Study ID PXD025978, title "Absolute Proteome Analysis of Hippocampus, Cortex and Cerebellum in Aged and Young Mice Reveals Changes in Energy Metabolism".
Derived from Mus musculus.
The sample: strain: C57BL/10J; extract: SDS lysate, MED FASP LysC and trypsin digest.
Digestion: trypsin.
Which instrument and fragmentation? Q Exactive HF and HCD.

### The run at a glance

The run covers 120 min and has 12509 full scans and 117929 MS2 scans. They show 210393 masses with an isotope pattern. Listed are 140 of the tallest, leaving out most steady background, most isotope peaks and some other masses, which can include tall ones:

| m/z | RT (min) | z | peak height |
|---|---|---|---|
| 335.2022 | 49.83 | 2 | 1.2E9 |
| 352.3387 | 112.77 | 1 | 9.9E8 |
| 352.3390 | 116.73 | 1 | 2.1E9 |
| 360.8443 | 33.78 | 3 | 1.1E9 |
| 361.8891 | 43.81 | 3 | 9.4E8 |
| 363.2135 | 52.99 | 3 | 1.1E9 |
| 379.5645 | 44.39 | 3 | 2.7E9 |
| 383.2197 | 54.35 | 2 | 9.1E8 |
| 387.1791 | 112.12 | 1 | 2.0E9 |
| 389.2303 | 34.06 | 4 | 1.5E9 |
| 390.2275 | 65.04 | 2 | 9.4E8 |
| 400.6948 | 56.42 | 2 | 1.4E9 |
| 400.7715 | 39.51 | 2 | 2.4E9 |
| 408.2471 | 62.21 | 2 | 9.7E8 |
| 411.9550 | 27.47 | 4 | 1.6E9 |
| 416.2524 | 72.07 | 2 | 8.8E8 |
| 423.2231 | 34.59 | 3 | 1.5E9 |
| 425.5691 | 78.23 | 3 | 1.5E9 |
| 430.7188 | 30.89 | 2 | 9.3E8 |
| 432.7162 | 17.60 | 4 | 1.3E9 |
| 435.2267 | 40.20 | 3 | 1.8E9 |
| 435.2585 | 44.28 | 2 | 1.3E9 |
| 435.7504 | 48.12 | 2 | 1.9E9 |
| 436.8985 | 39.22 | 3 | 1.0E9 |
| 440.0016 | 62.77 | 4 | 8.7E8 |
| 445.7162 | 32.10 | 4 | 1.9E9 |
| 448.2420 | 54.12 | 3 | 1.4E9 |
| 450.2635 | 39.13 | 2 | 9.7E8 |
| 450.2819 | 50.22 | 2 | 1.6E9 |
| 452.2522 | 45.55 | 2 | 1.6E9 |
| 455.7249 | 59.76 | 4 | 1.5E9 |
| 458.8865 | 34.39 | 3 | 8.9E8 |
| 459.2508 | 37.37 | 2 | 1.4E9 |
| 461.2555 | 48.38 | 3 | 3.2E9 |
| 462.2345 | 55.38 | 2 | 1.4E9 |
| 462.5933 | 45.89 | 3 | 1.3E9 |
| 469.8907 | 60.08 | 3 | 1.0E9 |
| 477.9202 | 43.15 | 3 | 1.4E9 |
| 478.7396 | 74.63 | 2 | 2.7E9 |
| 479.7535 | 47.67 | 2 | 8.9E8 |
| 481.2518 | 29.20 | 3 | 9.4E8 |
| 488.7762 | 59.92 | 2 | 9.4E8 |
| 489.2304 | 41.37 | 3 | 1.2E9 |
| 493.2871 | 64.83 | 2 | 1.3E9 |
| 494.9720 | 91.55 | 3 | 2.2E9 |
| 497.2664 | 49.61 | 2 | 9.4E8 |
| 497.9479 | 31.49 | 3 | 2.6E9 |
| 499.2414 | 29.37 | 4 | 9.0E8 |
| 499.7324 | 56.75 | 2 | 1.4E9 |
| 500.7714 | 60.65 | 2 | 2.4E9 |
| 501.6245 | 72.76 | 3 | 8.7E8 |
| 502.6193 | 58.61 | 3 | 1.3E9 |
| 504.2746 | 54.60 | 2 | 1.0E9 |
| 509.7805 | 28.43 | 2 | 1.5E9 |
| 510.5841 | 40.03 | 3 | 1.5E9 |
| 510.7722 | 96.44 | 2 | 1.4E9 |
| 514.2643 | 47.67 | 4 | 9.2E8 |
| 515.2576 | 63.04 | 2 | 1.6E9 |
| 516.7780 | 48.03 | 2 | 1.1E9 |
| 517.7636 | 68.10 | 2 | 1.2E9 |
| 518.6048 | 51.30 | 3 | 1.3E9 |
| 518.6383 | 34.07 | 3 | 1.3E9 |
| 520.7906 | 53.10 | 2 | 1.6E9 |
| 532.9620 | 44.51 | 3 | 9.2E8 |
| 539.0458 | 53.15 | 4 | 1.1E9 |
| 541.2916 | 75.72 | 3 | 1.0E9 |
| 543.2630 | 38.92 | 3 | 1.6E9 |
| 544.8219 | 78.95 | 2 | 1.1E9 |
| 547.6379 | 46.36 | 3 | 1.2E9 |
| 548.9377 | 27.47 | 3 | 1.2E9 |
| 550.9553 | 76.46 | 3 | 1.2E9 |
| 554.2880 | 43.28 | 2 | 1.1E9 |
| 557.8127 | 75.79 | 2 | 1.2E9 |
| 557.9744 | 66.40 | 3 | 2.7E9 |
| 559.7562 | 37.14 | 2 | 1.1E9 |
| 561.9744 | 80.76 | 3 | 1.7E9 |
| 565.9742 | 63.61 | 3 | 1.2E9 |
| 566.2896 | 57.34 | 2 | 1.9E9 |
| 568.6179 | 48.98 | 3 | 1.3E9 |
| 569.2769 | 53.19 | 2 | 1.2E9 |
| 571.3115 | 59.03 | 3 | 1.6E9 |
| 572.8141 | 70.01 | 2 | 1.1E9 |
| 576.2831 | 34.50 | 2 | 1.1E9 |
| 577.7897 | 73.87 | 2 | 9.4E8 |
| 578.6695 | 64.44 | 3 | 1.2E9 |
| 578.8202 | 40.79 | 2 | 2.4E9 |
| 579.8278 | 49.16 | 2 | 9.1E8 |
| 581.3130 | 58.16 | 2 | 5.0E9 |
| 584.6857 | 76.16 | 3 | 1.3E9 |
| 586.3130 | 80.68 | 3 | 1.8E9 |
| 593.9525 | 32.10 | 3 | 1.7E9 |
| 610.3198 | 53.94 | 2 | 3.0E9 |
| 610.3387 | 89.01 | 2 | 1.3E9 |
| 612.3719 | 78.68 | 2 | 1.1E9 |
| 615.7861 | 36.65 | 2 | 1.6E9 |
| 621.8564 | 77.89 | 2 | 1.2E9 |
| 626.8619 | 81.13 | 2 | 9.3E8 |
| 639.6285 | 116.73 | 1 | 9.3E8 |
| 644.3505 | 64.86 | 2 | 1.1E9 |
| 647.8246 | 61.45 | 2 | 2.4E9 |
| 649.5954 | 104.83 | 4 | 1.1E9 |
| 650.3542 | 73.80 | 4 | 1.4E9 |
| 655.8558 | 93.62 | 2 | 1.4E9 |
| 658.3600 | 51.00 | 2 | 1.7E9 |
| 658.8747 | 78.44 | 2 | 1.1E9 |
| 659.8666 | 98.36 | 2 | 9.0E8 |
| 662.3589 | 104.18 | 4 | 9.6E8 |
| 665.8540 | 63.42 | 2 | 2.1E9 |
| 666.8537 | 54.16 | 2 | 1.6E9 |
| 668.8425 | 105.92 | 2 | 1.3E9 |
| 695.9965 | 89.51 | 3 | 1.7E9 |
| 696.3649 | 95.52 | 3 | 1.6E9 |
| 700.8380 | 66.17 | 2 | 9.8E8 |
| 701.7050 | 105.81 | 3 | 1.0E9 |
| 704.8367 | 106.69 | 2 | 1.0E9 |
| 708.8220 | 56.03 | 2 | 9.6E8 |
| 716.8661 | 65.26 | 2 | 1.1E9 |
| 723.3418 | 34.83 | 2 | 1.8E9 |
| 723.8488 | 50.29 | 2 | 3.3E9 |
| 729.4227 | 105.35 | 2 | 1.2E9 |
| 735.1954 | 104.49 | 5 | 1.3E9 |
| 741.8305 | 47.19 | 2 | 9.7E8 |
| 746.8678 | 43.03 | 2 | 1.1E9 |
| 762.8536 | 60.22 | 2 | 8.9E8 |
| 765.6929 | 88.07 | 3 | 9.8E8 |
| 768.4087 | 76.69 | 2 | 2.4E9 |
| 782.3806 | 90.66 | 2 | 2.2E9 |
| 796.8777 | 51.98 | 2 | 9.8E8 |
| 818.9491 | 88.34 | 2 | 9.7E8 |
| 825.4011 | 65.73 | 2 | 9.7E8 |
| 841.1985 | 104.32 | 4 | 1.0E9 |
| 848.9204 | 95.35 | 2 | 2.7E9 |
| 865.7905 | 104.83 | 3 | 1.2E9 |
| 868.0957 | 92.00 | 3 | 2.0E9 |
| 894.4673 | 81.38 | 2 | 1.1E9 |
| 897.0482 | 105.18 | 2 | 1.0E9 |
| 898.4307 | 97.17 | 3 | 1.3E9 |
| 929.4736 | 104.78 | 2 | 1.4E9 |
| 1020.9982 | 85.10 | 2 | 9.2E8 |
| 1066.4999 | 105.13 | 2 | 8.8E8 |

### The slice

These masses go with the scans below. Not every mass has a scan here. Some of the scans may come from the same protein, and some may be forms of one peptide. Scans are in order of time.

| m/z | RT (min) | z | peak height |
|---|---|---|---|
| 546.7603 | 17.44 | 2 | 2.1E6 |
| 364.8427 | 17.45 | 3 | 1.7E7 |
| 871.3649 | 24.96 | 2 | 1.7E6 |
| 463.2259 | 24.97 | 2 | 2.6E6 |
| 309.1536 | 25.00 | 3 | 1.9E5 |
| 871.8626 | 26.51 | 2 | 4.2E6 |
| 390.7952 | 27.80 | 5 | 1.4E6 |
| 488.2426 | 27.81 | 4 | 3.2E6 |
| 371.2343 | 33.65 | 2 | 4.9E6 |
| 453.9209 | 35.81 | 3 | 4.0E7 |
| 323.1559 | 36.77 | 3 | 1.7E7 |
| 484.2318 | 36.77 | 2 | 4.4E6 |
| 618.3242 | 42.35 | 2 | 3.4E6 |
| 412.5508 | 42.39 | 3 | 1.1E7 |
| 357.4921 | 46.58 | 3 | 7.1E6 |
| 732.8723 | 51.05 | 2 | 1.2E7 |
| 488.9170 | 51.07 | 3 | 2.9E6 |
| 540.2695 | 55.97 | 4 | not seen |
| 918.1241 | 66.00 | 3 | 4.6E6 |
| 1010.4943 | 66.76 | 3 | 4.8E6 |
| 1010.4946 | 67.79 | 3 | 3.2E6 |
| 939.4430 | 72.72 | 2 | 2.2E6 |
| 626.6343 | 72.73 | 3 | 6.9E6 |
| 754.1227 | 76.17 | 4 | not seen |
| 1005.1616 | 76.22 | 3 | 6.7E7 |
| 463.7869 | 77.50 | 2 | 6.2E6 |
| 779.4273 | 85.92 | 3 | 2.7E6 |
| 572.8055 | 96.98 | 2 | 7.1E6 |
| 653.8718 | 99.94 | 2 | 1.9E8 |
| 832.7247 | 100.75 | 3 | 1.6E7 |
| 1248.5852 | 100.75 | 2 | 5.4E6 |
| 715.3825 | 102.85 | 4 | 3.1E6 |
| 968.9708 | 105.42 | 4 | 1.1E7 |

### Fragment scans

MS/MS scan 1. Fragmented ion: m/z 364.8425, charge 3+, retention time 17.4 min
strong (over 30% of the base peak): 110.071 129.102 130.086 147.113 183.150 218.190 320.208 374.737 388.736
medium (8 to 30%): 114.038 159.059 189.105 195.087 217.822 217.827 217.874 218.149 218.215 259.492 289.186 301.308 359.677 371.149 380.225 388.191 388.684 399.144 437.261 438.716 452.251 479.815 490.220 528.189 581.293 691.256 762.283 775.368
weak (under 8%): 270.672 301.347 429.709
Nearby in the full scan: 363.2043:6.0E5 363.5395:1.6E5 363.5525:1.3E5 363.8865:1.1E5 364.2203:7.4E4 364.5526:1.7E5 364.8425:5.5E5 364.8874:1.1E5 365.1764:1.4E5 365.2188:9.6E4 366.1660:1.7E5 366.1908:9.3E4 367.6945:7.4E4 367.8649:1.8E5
Identified fragments:
imm H 110.071
y1-H2O 129.102
y1-NH3 130.086
y1 147.113
a2 189.105
internal GH 195.087
y2 218.149
y3 289.186
y6++ 359.677
y7++ 388.191
internal CTGH 399.144
y8-H2O++ 429.709
y8++ 438.716
y4 452.251
y9++ 490.220
y5 581.293
y7 775.368
Likeliest peptide: LCTGHEYAAK (confidence 99%)

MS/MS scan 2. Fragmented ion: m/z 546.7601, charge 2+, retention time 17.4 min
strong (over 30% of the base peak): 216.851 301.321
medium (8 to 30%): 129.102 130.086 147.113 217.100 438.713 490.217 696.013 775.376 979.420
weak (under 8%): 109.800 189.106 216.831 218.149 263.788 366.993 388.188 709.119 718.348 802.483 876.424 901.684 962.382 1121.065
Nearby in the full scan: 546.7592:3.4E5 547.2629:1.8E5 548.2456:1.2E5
Same neutral mass as scan 1, at another charge and at about the same time. Recurring here: scan 1's y1, y2, y7, y7++, y8++ and y9++.
Identified fragments:
y1-H2O 129.102
y1-NH3 130.086
y1 147.113
a2 189.106
b2 217.100
y2 218.149
y7++ 388.188
y8++ 438.713
y9++ 490.217
y6 718.348
y7 775.376
y8 876.424
y9 979.420
Likeliest peptide: LCTGHEYAAK (confidence 99%)

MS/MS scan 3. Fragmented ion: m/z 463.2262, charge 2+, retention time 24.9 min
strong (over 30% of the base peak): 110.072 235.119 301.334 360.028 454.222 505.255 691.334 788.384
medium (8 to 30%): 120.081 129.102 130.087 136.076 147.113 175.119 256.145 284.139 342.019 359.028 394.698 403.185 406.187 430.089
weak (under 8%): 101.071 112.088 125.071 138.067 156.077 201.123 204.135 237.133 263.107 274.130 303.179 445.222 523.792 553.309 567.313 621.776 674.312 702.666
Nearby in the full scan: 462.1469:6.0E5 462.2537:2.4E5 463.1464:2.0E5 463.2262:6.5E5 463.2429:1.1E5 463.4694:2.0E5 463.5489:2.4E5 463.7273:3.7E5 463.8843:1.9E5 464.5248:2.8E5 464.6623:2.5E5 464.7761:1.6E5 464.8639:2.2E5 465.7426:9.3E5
Identified fragments:
imm Q 101.071
imm H 110.072
imm R-NH3 112.088
y1 175.119
b2 235.119
internal PW-CO 256.145
internal PW 284.139
y2 303.179
y6++ 394.698
b3-H2O 403.185
y3 406.187
precursor-H2O++ 454.222
y4 505.255
y5-NH3 674.312
y5 691.334
y6 788.384
Likeliest peptide: HPWVCQR (confidence 99%)

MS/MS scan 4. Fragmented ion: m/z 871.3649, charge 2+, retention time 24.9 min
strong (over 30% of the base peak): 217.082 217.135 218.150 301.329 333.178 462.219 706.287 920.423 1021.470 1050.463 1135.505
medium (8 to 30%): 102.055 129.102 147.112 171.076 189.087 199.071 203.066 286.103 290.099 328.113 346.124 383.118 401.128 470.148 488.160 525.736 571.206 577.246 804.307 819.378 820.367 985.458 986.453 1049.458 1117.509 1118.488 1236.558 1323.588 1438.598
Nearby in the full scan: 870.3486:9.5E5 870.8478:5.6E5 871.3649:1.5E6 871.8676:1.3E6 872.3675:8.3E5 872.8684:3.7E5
Identified fragments:
a1 102.055
y1-H2O 129.102
y1 147.112
a2 189.087
b2-H2O 199.071
internal SD 203.066
b2 217.082
y2 218.150
b3-H2O 286.103
internal SSD 290.099
y3 333.178
b4-H2O 401.128
y4 462.219
b5-H2O 488.160
y5 577.246
y6 706.287
b8-H2O 804.307
y7 819.378
y8 920.423
y9 1021.470
y10-H2O 1117.509
y10-NH3 1118.488
y10 1135.505
y11 1236.558
y12 1323.588
Likeliest peptide: ESSDSTNTTIEDEDAK (confidence 99%)

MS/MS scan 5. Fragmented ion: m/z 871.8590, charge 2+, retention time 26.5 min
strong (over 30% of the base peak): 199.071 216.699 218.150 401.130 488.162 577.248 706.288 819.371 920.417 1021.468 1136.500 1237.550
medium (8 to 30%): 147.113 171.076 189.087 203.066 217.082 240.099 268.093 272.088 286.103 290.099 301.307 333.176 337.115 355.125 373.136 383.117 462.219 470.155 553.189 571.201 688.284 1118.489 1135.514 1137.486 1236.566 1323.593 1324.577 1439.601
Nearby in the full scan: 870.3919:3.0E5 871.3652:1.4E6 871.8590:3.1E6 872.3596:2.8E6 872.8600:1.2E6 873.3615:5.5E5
Against scan 4, the neutral mass is about 0.99 Da heavier. Shared peaks include that scan's y2, y3, y4, y5, y6, y7, y8 and y9. Moved by the same mass: that scan's y10 to 1136.500, y11 to 1237.550, y12 to 1324.577.
Identified fragments:
y1 147.113
a2 189.087
b2-H2O 199.071
internal SD 203.066
b2 217.082
y2 218.150
internal SSD-H2O 272.088
b3-H2O 286.103
internal SSD 290.099
y3 333.176
b4-H2O 401.130
y4 462.219
b5-H2O 488.162
y5 577.248
y6-H2O 688.284
y6 706.288
y7 819.371
y8 920.417
y9 1021.468
y10-H2O 1118.489
y10 1136.500
y11 1237.550
y12 1324.577
y13 1439.601
Likeliest peptide: ESSDSTN(+0.98)TTIEDEDAK (confidence 95%)

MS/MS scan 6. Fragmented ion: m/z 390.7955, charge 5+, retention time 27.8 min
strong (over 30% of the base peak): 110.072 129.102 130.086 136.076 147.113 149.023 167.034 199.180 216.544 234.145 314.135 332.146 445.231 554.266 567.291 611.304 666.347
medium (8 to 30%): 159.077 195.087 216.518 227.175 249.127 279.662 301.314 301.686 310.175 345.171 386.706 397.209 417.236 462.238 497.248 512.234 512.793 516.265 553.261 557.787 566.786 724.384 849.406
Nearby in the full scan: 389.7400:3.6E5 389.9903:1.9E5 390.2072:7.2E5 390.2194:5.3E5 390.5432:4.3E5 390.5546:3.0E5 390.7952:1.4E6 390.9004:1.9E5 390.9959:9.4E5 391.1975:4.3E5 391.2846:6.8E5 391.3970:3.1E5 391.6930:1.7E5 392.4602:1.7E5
Identified fragments:
imm H 110.072
y1-H2O 129.102
y1-NH3 130.086
imm Y 136.076
y1 147.113
b2 159.077
internal PRAGD 497.248
y8++ 516.265
y9-H2O++ 557.787
y9++ 566.786
Likeliest peptide: TGPRAGDYTYREGLEHK (confidence 90%)

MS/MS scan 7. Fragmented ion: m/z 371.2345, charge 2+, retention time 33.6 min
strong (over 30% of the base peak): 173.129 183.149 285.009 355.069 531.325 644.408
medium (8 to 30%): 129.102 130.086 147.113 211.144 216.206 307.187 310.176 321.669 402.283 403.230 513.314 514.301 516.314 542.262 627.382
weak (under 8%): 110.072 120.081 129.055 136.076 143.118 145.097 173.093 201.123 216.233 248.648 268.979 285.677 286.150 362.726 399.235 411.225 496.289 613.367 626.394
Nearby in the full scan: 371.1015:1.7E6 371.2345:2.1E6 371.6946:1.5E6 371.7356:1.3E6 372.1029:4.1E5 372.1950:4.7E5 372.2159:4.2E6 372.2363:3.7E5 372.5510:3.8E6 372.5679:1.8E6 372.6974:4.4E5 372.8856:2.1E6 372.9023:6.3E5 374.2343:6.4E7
Identified fragments: none made
Likeliest peptide: unknown

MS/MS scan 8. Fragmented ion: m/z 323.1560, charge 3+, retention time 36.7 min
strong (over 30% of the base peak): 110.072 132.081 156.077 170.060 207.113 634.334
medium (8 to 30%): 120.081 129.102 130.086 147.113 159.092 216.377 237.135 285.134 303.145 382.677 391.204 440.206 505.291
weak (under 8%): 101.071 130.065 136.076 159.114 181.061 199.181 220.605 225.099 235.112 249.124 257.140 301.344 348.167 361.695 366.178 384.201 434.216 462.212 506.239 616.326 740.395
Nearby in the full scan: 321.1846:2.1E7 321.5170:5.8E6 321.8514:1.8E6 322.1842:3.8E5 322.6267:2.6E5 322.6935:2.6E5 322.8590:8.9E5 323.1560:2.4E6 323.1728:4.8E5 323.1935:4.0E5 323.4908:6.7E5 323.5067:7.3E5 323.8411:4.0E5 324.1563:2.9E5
Identified fragments:
imm Q 101.071
imm H 110.072
imm F 120.081
y1 156.077
imm W 159.092
y3++ 220.605
y2-H2O 285.134
y2 303.145
y6-NH3++ 382.677
internal VHF 384.201
y3 440.206
Likeliest peptide: WQNVHFH (confidence 80%) or other (confidence 20%)

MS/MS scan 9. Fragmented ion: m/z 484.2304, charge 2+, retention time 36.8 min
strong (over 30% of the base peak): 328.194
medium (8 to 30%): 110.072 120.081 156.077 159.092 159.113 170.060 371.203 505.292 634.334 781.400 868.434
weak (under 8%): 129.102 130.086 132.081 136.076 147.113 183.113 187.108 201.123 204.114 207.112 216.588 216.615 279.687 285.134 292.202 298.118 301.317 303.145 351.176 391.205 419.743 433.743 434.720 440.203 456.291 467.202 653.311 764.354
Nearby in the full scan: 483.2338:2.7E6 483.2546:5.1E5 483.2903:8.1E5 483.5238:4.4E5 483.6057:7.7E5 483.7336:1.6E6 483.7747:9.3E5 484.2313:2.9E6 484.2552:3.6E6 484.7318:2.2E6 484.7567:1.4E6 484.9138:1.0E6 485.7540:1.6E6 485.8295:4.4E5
Identified fragments:
imm H 110.072
imm F 120.081
y1 156.077
imm W 159.092
y2-H2O 285.134
b2-NH3 298.118
y2 303.145
y3 440.203
y5 653.311
y6-NH3 764.354
Likeliest peptide: WQNVHFH (confidence 70%) or other (confidence 30%)

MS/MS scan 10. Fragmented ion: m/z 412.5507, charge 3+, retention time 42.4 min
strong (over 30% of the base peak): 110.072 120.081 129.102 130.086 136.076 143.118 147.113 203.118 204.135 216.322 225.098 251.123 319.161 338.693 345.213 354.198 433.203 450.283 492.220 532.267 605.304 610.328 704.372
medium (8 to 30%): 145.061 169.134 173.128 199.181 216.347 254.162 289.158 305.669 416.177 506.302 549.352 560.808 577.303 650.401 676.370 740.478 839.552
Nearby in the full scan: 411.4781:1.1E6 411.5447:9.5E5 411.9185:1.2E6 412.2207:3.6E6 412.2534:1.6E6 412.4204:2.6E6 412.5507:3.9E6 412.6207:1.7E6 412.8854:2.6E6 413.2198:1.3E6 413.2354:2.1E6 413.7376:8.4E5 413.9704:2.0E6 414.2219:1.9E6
Identified fragments:
y1-H2O 129.102
y1-NH3 130.086
imm Y 136.076
a2 145.061
y1 147.113
y2 204.135
y3 319.161
y4-NH3 416.177
y4 433.203
b4 492.220
y5 532.267
y10++ 560.808
b5 605.304
b6 704.372
Likeliest peptide: DGYRLVVNDGK (confidence 99%)

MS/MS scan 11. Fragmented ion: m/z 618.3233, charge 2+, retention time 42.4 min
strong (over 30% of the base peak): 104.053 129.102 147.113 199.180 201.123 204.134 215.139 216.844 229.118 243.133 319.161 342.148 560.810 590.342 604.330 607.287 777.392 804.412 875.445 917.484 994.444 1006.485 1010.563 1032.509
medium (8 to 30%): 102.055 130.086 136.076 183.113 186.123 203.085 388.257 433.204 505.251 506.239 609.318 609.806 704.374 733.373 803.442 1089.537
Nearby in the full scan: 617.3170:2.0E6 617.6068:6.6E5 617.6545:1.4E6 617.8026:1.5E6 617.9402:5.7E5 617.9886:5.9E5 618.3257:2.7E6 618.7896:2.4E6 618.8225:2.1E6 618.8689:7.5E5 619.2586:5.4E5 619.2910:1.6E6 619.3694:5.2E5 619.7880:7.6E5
Same neutral mass as scan 10, in a different charge state and at about the same time. The peaks in common include scan 10's b6, y1, y2, y3, y4 and y10++.
Identified fragments:
y1-H2O 129.102
y1-NH3 130.086
imm Y 136.076
y1 147.113
y2-H2O 186.123
y2 204.134
y3 319.161
y4 433.204
y10++ 560.810
precursor-H2O++ 609.318
precursor-NH3++ 609.806
b6 704.374
b7 803.442
b8 917.484
b9 1032.509
b10 1089.537
Likeliest peptide: DGYRLVVNDGK (confidence 99%)
Likely also present: LENCGITAANCK (2+), giving b2 243.133, y5 506.239, y6 607.287, y8 777.392, y10 994.444

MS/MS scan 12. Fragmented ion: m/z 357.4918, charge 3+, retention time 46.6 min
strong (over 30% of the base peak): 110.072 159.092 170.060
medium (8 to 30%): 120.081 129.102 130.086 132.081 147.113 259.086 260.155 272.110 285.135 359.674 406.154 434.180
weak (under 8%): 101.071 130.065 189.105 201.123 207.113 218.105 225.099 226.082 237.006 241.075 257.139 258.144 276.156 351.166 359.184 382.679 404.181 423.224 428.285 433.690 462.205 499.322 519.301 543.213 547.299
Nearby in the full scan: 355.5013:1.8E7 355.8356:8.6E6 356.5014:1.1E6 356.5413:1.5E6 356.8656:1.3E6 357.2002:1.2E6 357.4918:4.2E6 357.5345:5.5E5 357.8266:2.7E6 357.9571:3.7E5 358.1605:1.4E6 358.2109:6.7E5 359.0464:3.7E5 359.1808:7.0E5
Identified fragments:
imm Q 101.071
imm H 110.072
imm F 120.081
imm W 159.092
y2-H2O 241.075
y2 259.086
y4++ 272.110
y3 406.154
y7-NH3++ 434.180
y4 543.213
Likeliest peptide: WQNVHFHC (confidence 60%) or other (confidence 40%)

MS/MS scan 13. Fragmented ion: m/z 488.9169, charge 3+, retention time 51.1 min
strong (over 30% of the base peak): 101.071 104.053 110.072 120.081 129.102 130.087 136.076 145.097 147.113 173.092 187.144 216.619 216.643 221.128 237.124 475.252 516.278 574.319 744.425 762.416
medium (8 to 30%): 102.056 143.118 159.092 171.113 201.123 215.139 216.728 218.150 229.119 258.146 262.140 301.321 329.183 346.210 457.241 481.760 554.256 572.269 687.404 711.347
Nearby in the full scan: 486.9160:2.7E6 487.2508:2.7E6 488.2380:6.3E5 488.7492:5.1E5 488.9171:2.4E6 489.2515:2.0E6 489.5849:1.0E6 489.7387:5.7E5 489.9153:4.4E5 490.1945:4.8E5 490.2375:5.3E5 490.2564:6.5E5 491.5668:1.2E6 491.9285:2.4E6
Identified fragments:
imm Q 101.071
imm E 102.056
imm M 104.053
y1-H2O 129.102
y1-NH3 130.087
internal GL-CO 143.118
a2 145.097
y1 147.113
internal GL 171.113
b2 173.092
y2-NH3 201.123
y2 218.150
internal VE 229.119
y3-NH3 329.183
y3 346.210
y4-H2O 457.241
y4 475.252
b7-H2O 572.269
y5 574.319
y6 687.404
y7 744.425
Likeliest peptide: TAASGTTMGLVEQAK (confidence 99%)

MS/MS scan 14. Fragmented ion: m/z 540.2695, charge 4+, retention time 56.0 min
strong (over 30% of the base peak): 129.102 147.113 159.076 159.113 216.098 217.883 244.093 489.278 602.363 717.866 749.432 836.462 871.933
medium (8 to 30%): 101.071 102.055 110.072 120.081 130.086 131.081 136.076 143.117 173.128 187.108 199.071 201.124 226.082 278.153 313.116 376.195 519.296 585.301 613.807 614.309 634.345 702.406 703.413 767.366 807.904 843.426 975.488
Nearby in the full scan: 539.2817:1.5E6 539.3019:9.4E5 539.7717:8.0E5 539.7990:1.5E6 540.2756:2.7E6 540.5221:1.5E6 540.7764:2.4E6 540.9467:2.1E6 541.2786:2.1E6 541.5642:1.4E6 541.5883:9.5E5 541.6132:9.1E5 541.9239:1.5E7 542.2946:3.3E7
Identified fragments:
imm Q 101.071
imm H 110.072
imm F 120.081
y1-H2O 129.102
y1-NH3 130.086
a2 131.081
y1 147.113
b2 159.076
y2 278.153
y4 519.296
y14++ 807.904
y15++ 843.426
y16++ 871.933
Likeliest peptide: ASSGLGAPRTHGPSTFDLQMK (confidence 90%)

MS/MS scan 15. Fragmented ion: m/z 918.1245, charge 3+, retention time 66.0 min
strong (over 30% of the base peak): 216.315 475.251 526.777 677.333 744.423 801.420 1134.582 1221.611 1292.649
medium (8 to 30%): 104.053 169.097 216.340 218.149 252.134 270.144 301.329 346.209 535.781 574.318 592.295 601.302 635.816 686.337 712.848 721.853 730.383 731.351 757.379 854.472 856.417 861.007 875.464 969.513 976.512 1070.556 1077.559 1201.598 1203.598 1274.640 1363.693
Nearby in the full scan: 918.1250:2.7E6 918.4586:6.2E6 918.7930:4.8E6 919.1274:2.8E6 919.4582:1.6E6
Compared with scan 13, this peptide measures about 1287.62 Da heavier. Recurring here: that scan's y2, y3, y4, y5 and y7.
Identified fragments:
imm M 104.053
b2-H2O 169.097
y2 218.149
internal TAP-H2O 252.134
internal TAP 270.144
y3 346.209
y4 475.251
b11-H2O++ 526.777
b11++ 535.781
y5 574.318
b12-H2O++ 592.295
b12++ 601.302
b13-H2O++ 635.816
b14-H2O++ 686.337
b15-H2O++ 721.853
b7 730.383
y7 744.423
b16-H2O++ 757.379
b8 801.420
y8 875.464
b10 969.513
y9 976.512
b11 1070.556
y10 1077.559
y11 1134.582
b12 1201.598
y12-H2O 1203.598
y12 1221.611
y13-H2O 1274.640
y13 1292.649
y14 1363.693
Likeliest peptide: SVGRQTTAPATMSTAASGTTMGLVEQAK (confidence 99%)

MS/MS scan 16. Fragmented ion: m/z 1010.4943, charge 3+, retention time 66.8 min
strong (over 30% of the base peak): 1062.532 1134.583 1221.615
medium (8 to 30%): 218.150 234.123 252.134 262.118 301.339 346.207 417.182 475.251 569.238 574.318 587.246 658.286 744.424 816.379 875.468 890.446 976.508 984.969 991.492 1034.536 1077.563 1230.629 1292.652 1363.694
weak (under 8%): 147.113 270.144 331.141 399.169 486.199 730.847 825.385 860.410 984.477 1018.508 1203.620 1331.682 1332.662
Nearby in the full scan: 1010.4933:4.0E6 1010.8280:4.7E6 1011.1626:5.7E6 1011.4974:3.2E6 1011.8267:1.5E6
Relative to scan 15, the neutral mass is about 277.11 Da heavier. Shared peaks include that scan's y7, y8, y9, y10, y11, y12, y13 and y14.
Identified fragments:
y1 147.113
y2 218.150
a2 234.123
internal TAP-H2O 252.134
b2 262.118
internal TAP 270.144
b3-H2O 331.141
y3 346.207
internal PATM(+15.99) 417.182
y4 475.251
y5 574.318
b14-H2O++ 730.847
y7 744.424
b16-NH3++ 825.385
b17-H2O++ 860.410
y8 875.468
b8 890.446
y9 976.508
y20++ 984.477
b9 991.492
a10 1034.536
b10 1062.532
y10 1077.563
y11 1134.583
y12-H2O 1203.620
y12 1221.615
b12 1230.629
y13 1292.652
b13 1331.682
y27-NH3++ 1332.662
y14 1363.694
Likeliest peptide: NFSVGRQTTAPATM(+15.99)STAASGTTMGLVEQAK (confidence 99%)

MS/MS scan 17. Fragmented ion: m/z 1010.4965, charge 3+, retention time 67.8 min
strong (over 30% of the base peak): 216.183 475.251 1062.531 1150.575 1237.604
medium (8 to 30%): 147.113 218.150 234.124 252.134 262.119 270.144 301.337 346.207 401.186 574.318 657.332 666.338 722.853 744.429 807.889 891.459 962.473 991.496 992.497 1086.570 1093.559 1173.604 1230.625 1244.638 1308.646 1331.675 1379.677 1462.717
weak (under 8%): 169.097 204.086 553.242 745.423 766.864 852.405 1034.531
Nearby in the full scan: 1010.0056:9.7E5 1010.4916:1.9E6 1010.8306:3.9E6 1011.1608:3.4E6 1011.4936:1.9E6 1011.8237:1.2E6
Same precursor as scan 16. A modification may sit on another residue here, which would move the fragments between the two sites. Shared peaks include scan 16's b12, b13, y1, y2, y3, y4, y5 and y7.
Identified fragments:
y1 147.113
internal AP 169.097
y2 218.150
a2 234.124
internal TAP-H2O 252.134
b2 262.119
internal TAP 270.144
y3 346.207
internal PATM 401.186
y4 475.251
y5 574.318
b13-H2O++ 657.332
b13++ 666.338
b14-H2O++ 722.853
y7 744.429
b15-NH3++ 766.864
b17-H2O++ 852.405
y8 891.459
b9 991.496
y9 992.497
a10 1034.531
b10 1062.531
y10 1093.559
y11 1150.575
y12-CH4SO 1173.604
b12 1230.625
y12 1237.604
y13 1308.646
b13 1331.675
y14 1379.677
b14 1462.717
Likeliest peptide: NFSVGRQTTAPATMSTAASGTTM(+15.99)GLVEQAK (confidence 99%)

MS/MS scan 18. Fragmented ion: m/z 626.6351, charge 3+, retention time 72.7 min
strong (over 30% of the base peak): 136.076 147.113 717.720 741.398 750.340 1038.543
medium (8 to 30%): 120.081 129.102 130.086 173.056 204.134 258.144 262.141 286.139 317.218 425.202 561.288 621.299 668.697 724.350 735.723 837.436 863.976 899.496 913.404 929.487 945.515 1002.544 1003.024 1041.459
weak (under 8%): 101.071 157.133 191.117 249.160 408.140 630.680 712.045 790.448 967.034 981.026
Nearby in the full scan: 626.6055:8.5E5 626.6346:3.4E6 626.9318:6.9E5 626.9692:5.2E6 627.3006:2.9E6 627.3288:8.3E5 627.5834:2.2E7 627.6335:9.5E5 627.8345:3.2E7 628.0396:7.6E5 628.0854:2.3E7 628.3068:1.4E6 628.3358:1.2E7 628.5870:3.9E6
Identified fragments:
imm Q 101.071
imm F 120.081
y1-H2O 129.102
y1-NH3 130.086
imm Y 136.076
y1 147.113
y2 204.134
internal DIG 286.139
y3 317.218
internal DEY 408.140
y5 561.288
b5 621.299
y6 724.350
b6 750.340
y7 837.436
b7 913.404
b8 1041.459
Likeliest peptide: TRFTDEYQLYEDIGK (confidence 99%)

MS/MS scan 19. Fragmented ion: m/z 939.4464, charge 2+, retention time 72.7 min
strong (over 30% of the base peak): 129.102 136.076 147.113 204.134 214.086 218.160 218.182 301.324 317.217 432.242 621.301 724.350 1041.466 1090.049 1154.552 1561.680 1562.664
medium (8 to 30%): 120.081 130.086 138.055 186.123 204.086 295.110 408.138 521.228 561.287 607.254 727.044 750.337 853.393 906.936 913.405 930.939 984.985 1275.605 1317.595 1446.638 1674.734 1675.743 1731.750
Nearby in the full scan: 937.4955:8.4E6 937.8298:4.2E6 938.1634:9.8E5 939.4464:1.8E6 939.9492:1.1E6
Same neutral mass as scan 18, in a different charge state and at about the same time. The peaks in common include scan 18's b6, b7, b8, y1, y2, y3, y5 and y6.
Identified fragments:
imm F 120.081
y1-H2O 129.102
y1-NH3 130.086
imm Y 136.076
y1 147.113
y2-H2O 186.123
y2 204.134
y3 317.217
internal DEY 408.138
y4 432.242
b8++ 521.228
y5 561.287
b5 621.301
y6 724.350
b6 750.337
b7 913.405
precursor-NH3++ 930.939
b8 1041.466
b9 1154.552
b10 1317.595
b11 1446.638
b12 1561.680
b13 1674.734
b13 M+1 1675.743
Likeliest peptide: TRFTDEYQLYEDIGK (confidence 99%)

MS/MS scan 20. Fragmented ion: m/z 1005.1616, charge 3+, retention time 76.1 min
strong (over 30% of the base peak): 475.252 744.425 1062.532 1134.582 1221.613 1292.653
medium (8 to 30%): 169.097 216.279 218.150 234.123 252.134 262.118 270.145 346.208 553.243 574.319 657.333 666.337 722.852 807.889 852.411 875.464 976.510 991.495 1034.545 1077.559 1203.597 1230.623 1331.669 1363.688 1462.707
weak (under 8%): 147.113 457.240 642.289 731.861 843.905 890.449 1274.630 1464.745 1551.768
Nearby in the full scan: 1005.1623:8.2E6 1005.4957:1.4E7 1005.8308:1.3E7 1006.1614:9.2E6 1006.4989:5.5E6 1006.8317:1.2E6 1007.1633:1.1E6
Compared with scan 16, this peptide measures about 16.00 Da lighter. Shared peaks include scan 16's y7, y8, y9, y10, y11, y12, y13 and y14.
Identified fragments:
y1 147.113
internal AP 169.097
y2 218.150
a2 234.123
internal TAP-H2O 252.134
b2 262.118
internal TAP 270.145
y3 346.208
y4-H2O 457.240
y4 475.252
y5 574.319
b13-H2O++ 657.333
b13++ 666.337
b14-H2O++ 722.852
b14++ 731.861
y7 744.425
b17-H2O++ 852.411
y8 875.464
b8 890.449
y9 976.510
b9 991.495
b10 1062.532
y10 1077.559
y11 1134.582
y12-H2O 1203.597
y12 1221.613
b12 1230.623
y13-H2O 1274.630
y13 1292.653
b13 1331.669
y14 1363.688
b14 1462.707
y15 1464.745
y16 1551.768
Likeliest peptide: NFSVGRQTTAPATMSTAASGTTMGLVEQAK (confidence 99%)

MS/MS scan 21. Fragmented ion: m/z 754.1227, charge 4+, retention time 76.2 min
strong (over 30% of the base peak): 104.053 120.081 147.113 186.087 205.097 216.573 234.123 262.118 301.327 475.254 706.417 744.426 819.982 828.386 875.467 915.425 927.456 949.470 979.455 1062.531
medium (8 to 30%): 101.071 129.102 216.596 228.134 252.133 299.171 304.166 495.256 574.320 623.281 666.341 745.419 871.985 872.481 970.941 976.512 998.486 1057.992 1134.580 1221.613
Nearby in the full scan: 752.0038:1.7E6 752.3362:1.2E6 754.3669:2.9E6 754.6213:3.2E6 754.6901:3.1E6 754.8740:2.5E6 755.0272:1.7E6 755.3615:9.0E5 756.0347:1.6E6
The same neutral mass as scan 20, in a different charge state and at about the same time. The peaks in common include scan 20's y1, y4, y5, y7, y8, y9, y11 and y12.
Identified fragments:
imm Q 101.071
imm M 104.053
imm F 120.081
y1-H2O 129.102
y1 147.113
a2 234.123
b2 262.118
y4 475.254
y5 574.320
b13++ 666.341
y7 744.426
y8 875.467
y9 976.512
b10 1062.531
y11 1134.580
y12 1221.613
Likeliest peptide: NFSVGRQTTAPATMSTAASGTTMGLVEQAK (confidence 90%)
Likely also present: FGVQMDRVDQSAVGFEYQGK (3+), giving b2 205.097, b3 304.166, y4 495.256, y7 828.386, y8 927.456

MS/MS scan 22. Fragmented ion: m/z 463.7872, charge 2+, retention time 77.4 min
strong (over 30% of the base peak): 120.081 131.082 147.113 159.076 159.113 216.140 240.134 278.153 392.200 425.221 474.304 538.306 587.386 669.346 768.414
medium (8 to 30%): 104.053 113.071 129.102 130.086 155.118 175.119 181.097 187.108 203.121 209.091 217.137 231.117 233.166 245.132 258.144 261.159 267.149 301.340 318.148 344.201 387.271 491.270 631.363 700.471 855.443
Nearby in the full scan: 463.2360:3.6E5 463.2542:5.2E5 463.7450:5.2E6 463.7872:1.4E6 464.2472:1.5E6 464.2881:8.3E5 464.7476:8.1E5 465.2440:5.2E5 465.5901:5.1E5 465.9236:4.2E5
Identified fragments:
y1 175.119
b2-H2O 209.091
y3 387.271
y4 474.304
y5 587.386
y6 700.471
Likeliest peptide: EPILSVLR (confidence 90%)
Likely also present: ASVMLFMK (2+), giving y1 147.113, b2 159.076, b3 258.144, y2 278.153, y3 425.221, y4 538.306, y5 669.346, y6 768.414, y7 855.443

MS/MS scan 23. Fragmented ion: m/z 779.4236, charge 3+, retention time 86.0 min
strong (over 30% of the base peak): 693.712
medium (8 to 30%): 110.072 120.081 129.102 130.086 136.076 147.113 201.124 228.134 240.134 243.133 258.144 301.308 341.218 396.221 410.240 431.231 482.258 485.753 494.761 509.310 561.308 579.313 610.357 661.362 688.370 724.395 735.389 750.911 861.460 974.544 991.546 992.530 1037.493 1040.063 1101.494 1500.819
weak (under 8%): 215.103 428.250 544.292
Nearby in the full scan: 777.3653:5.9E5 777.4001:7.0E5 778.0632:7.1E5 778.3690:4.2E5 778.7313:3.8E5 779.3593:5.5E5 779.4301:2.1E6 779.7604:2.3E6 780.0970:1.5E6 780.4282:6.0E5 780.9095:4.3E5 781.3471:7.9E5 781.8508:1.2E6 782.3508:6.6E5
Identified fragments:
imm H 110.072
y1-H2O 129.102
y1-NH3 130.086
y1 147.113
internal SL 201.124
b3-H2O 240.134
internal LE 243.133
b3 258.144
y4-H2O 396.221
y8++ 431.231
internal PAALE 482.258
y11-NH3++ 579.313
y6 610.357
y20+++ 693.712
y7 724.395
y14++ 750.911
y8 861.460
y9 974.544
y19++ 991.546
y20++ 1040.063
y14 1500.819
Likeliest peptide: GSLPPAALEPQTTVIHNPVD(-18.01)GIK (confidence 35%) or other (confidence 65%)

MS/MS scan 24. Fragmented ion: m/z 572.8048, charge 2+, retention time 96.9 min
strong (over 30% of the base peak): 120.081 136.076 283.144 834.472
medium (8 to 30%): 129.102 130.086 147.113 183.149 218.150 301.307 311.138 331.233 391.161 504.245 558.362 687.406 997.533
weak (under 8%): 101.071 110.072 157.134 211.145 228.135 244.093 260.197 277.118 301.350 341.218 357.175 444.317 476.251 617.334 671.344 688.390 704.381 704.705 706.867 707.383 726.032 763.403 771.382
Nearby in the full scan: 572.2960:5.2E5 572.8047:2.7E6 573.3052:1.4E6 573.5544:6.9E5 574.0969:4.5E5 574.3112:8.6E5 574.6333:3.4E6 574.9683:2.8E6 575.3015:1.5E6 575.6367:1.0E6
Identified fragments:
imm F 120.081
y1-H2O 129.102
y1-NH3 130.086
imm Y 136.076
y1 147.113
y2 218.150
internal NL 228.135
internal EN 244.093
internal FE 277.118
a2 283.144
b2 311.138
y3 331.233
internal NLL 341.218
internal ENL 357.175
internal FEN 391.161
y4 444.317
internal FENL 504.245
y5 558.362
y6 687.406
y7 834.472
y8 997.533
Likeliest peptide: FYFENLLAK (confidence 99%)

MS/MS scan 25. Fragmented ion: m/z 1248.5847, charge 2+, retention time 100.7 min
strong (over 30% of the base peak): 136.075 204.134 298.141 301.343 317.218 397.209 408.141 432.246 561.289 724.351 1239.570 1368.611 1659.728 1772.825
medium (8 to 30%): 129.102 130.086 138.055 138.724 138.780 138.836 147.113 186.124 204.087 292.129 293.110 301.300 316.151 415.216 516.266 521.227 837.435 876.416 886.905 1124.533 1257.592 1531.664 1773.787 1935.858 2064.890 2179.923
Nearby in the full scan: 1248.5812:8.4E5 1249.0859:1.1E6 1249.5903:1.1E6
Against scan 18, the neutral mass is about 618.27 Da heavier. Shared peaks include scan 18's y1, y2, y3, y5, y6 and y7. Shifted by that mass: scan 18's b5 to 1239.570 (b11 here), b6 to 1368.611 (b12 here), b7 to 1531.664 (b13 here), b8 to 1659.728 (b14 here).
Identified fragments:
y1-H2O 129.102
y1-NH3 130.086
imm Y 136.075
y1 147.113
y2-H2O 186.124
y2 204.134
internal YQ 292.129
internal EY 293.110
b3-H2O 298.141
b3 316.151
y3 317.218
b4-H2O 397.209
internal DEY 408.141
b4 415.216
y4 432.246
b5 516.266
internal LYED 521.227
y5 561.289
y6 724.351
y7 837.435
b8 876.416
b15++ 886.905
b10 1124.533
b11 1239.570
y10 1257.592
b12 1368.611
b13 1531.664
b14 1659.728
b15 1772.825
b16 1935.858
b17 2064.890
b18 2179.923
Likeliest peptide: (+42.01)-ATTVTCTRFTDEYQLYEDIGK (confidence 99%)

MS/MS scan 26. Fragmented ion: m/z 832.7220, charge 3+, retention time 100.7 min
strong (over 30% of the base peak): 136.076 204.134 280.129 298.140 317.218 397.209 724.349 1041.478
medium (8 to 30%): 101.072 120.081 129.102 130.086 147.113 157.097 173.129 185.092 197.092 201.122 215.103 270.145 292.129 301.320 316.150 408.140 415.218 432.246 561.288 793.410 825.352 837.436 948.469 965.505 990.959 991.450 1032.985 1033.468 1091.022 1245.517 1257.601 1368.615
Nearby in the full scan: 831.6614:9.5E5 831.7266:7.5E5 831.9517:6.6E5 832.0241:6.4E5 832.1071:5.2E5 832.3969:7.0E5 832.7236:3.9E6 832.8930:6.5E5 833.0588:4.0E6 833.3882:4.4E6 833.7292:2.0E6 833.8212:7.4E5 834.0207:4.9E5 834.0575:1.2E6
Same neutral mass as scan 25, in a different charge state and at about the same time. Shared peaks include scan 25's y1, y2, y3, y4, y5, y6, y7 and y10.
Identified fragments:
imm Q 101.072
imm F 120.081
y1-H2O 129.102
y1-NH3 130.086
imm Y 136.076
y1 147.113
internal TV-CO 173.129
b2-H2O 197.092
internal TV 201.122
y2 204.134
b2 215.103
internal YQ 292.129
b3-H2O 298.140
b3 316.150
y3 317.218
b4-H2O 397.209
internal DEY 408.140
b4 415.218
y4 432.246
y5 561.288
y6 724.349
y7 837.436
y8-NH3 948.469
y16++ 990.959
y17++ 1041.478
y18++ 1091.022
y10 1257.601
b12 1368.615
Likeliest peptide: (+42.01)-ATTVTCTRFTDEYQLYEDIGK (confidence 99%)

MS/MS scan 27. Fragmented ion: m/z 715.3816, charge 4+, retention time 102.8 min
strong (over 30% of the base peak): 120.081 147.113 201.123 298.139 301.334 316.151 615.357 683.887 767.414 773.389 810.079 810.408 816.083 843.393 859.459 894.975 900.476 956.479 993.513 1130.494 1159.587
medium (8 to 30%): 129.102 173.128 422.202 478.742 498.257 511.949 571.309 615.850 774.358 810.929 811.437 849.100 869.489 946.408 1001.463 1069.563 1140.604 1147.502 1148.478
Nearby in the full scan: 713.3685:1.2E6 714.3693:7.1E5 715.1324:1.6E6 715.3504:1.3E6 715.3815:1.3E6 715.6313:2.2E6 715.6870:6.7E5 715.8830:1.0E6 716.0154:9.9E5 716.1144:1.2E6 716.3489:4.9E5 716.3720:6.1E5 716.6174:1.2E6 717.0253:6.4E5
Identified fragments: none made
Likeliest peptide: not identified

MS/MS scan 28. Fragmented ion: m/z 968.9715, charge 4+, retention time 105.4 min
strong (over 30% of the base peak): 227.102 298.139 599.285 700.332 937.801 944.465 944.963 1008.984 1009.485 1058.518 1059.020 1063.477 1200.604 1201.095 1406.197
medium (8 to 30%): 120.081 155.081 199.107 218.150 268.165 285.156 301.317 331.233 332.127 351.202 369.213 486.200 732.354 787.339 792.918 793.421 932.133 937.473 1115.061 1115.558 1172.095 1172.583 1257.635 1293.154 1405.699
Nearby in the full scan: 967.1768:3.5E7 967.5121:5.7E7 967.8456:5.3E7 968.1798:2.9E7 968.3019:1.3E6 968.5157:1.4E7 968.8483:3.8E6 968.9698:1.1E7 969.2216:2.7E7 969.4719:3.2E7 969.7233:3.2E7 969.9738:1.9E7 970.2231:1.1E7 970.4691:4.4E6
Identified fragments:
imm F 120.081
y2 218.150
internal PGL 268.165
internal LGN 285.156
internal PEA 298.139
y3 331.233
b3 332.127
internal PGLT 369.213
b5 486.200
b6 599.285
b7 700.332
y12++ 792.918
y12++ M+1 793.421
y24+++ 937.473
y24+++ M+1 937.801
y15++ 944.465
y15++ M+1 944.963
y16++ 1008.984
y16++ M+1 1009.485
y17++ 1058.518
y17++ M+1 1059.020
b10 1063.477
y18++ 1115.061
y18++ M+1 1115.558
y24++ 1405.699
y24++ M+1 1406.197
Likeliest peptide: ICDPGLTSFEPEALGNLVEGMDFHRFYFENLLAK (confidence 90%)

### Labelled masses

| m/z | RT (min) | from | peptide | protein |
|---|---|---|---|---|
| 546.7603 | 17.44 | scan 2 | LCTGHEYAAK | Camk2b |
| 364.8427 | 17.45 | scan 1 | LCTGHEYAAK | Camk2b |
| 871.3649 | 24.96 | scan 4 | ESSDSTNTTIEDEDAK | Camk2b |
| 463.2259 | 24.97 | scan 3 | HPWVCQR | Camk2b (or a close relative) |
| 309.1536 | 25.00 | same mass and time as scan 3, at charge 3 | HPWVCQR | Camk2b (or a close relative) |
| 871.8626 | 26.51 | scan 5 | ESSDSTN(+0.98)TTIEDEDAK | Camk2b |
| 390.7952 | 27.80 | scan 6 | TGPRAGDYTYREGLEHK | Zc3h7b |
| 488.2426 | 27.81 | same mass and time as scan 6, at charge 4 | TGPRAGDYTYREGLEHK | Zc3h7b |
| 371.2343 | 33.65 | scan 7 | unknown | - |
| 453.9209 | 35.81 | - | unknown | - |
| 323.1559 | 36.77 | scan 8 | WQNVHFH (uncertain) | Camk2b (or a close relative), if the peptide is right |
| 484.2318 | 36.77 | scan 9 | WQNVHFH (uncertain) | Camk2b (or a close relative), if the peptide is right |
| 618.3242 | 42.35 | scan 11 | DGYRLVVNDGK | Hint2 |
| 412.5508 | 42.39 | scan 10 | DGYRLVVNDGK | Hint2 |
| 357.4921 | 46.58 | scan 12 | WQNVHFHC (uncertain) | Camk2b, if the peptide is right |
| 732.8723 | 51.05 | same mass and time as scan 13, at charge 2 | TAASGTTMGLVEQAK | Camk2b |
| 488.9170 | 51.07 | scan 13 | TAASGTTMGLVEQAK | Camk2b |
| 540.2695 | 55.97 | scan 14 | ASSGLGAPRTHGPSTFDLQMK | Zc3h7b |
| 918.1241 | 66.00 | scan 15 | SVGRQTTAPATMSTAASGTTMGLVEQAK | Camk2b |
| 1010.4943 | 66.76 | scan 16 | NFSVGRQTTAPATM(+15.99)STAASGTTMGLVEQAK | Camk2b |
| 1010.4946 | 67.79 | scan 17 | NFSVGRQTTAPATMSTAASGTTM(+15.99)GLVEQAK | Camk2b |
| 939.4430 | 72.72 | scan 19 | TRFTDEYQLYEDIGK | Camk2b |
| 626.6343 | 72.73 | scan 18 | TRFTDEYQLYEDIGK | Camk2b |
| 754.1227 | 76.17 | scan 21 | NFSVGRQTTAPATMSTAASGTTMGLVEQAK | Camk2b |
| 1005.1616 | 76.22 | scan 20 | NFSVGRQTTAPATMSTAASGTTMGLVEQAK | Camk2b |
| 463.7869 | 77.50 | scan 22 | EPILSVLR | Mettl26 |
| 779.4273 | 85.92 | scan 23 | GSLPPAALEPQTTVIHNPVD(-18.01)GIK (only a guess) | Camk2b, if the peptide is right |
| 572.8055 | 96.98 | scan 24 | FYFENLLAK | Camk2b |
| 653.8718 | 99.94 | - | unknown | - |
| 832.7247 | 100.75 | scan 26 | (+42.01)-ATTVTCTRFTDEYQLYEDIGK | Camk2b |
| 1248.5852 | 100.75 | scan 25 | (+42.01)-ATTVTCTRFTDEYQLYEDIGK | Camk2b |
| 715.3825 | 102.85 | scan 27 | unknown | - |
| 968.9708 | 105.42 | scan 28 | ICDPGLTSFEPEALGNLVEGMDFHRFYFENLLAK | Camk2b |

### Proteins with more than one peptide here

- Scans 1, 2, 3, 4, 5, 13, 15, 16, 17, 18, 19, 20, 21, 24, 25, 26 and 28: 10 peptides of Calcium/calmodulin-dependent protein kinase type II subunit beta (Camk2b, P28652). These scans cover residues 2-22, 34-43, 269-275, 313-342, 393-408 and 436-469 of its 542 residues. 1 of the peptides could also come from a close relative. Scans 8, 9, 12 and 23 may belong here too.
- Scans 6 and 14: 2 peptides of Zinc finger CCCH type containing 7B (Zc3h7b, F8VPP8). These scans cover residues 433-449 and 675-695 of its 982 residues.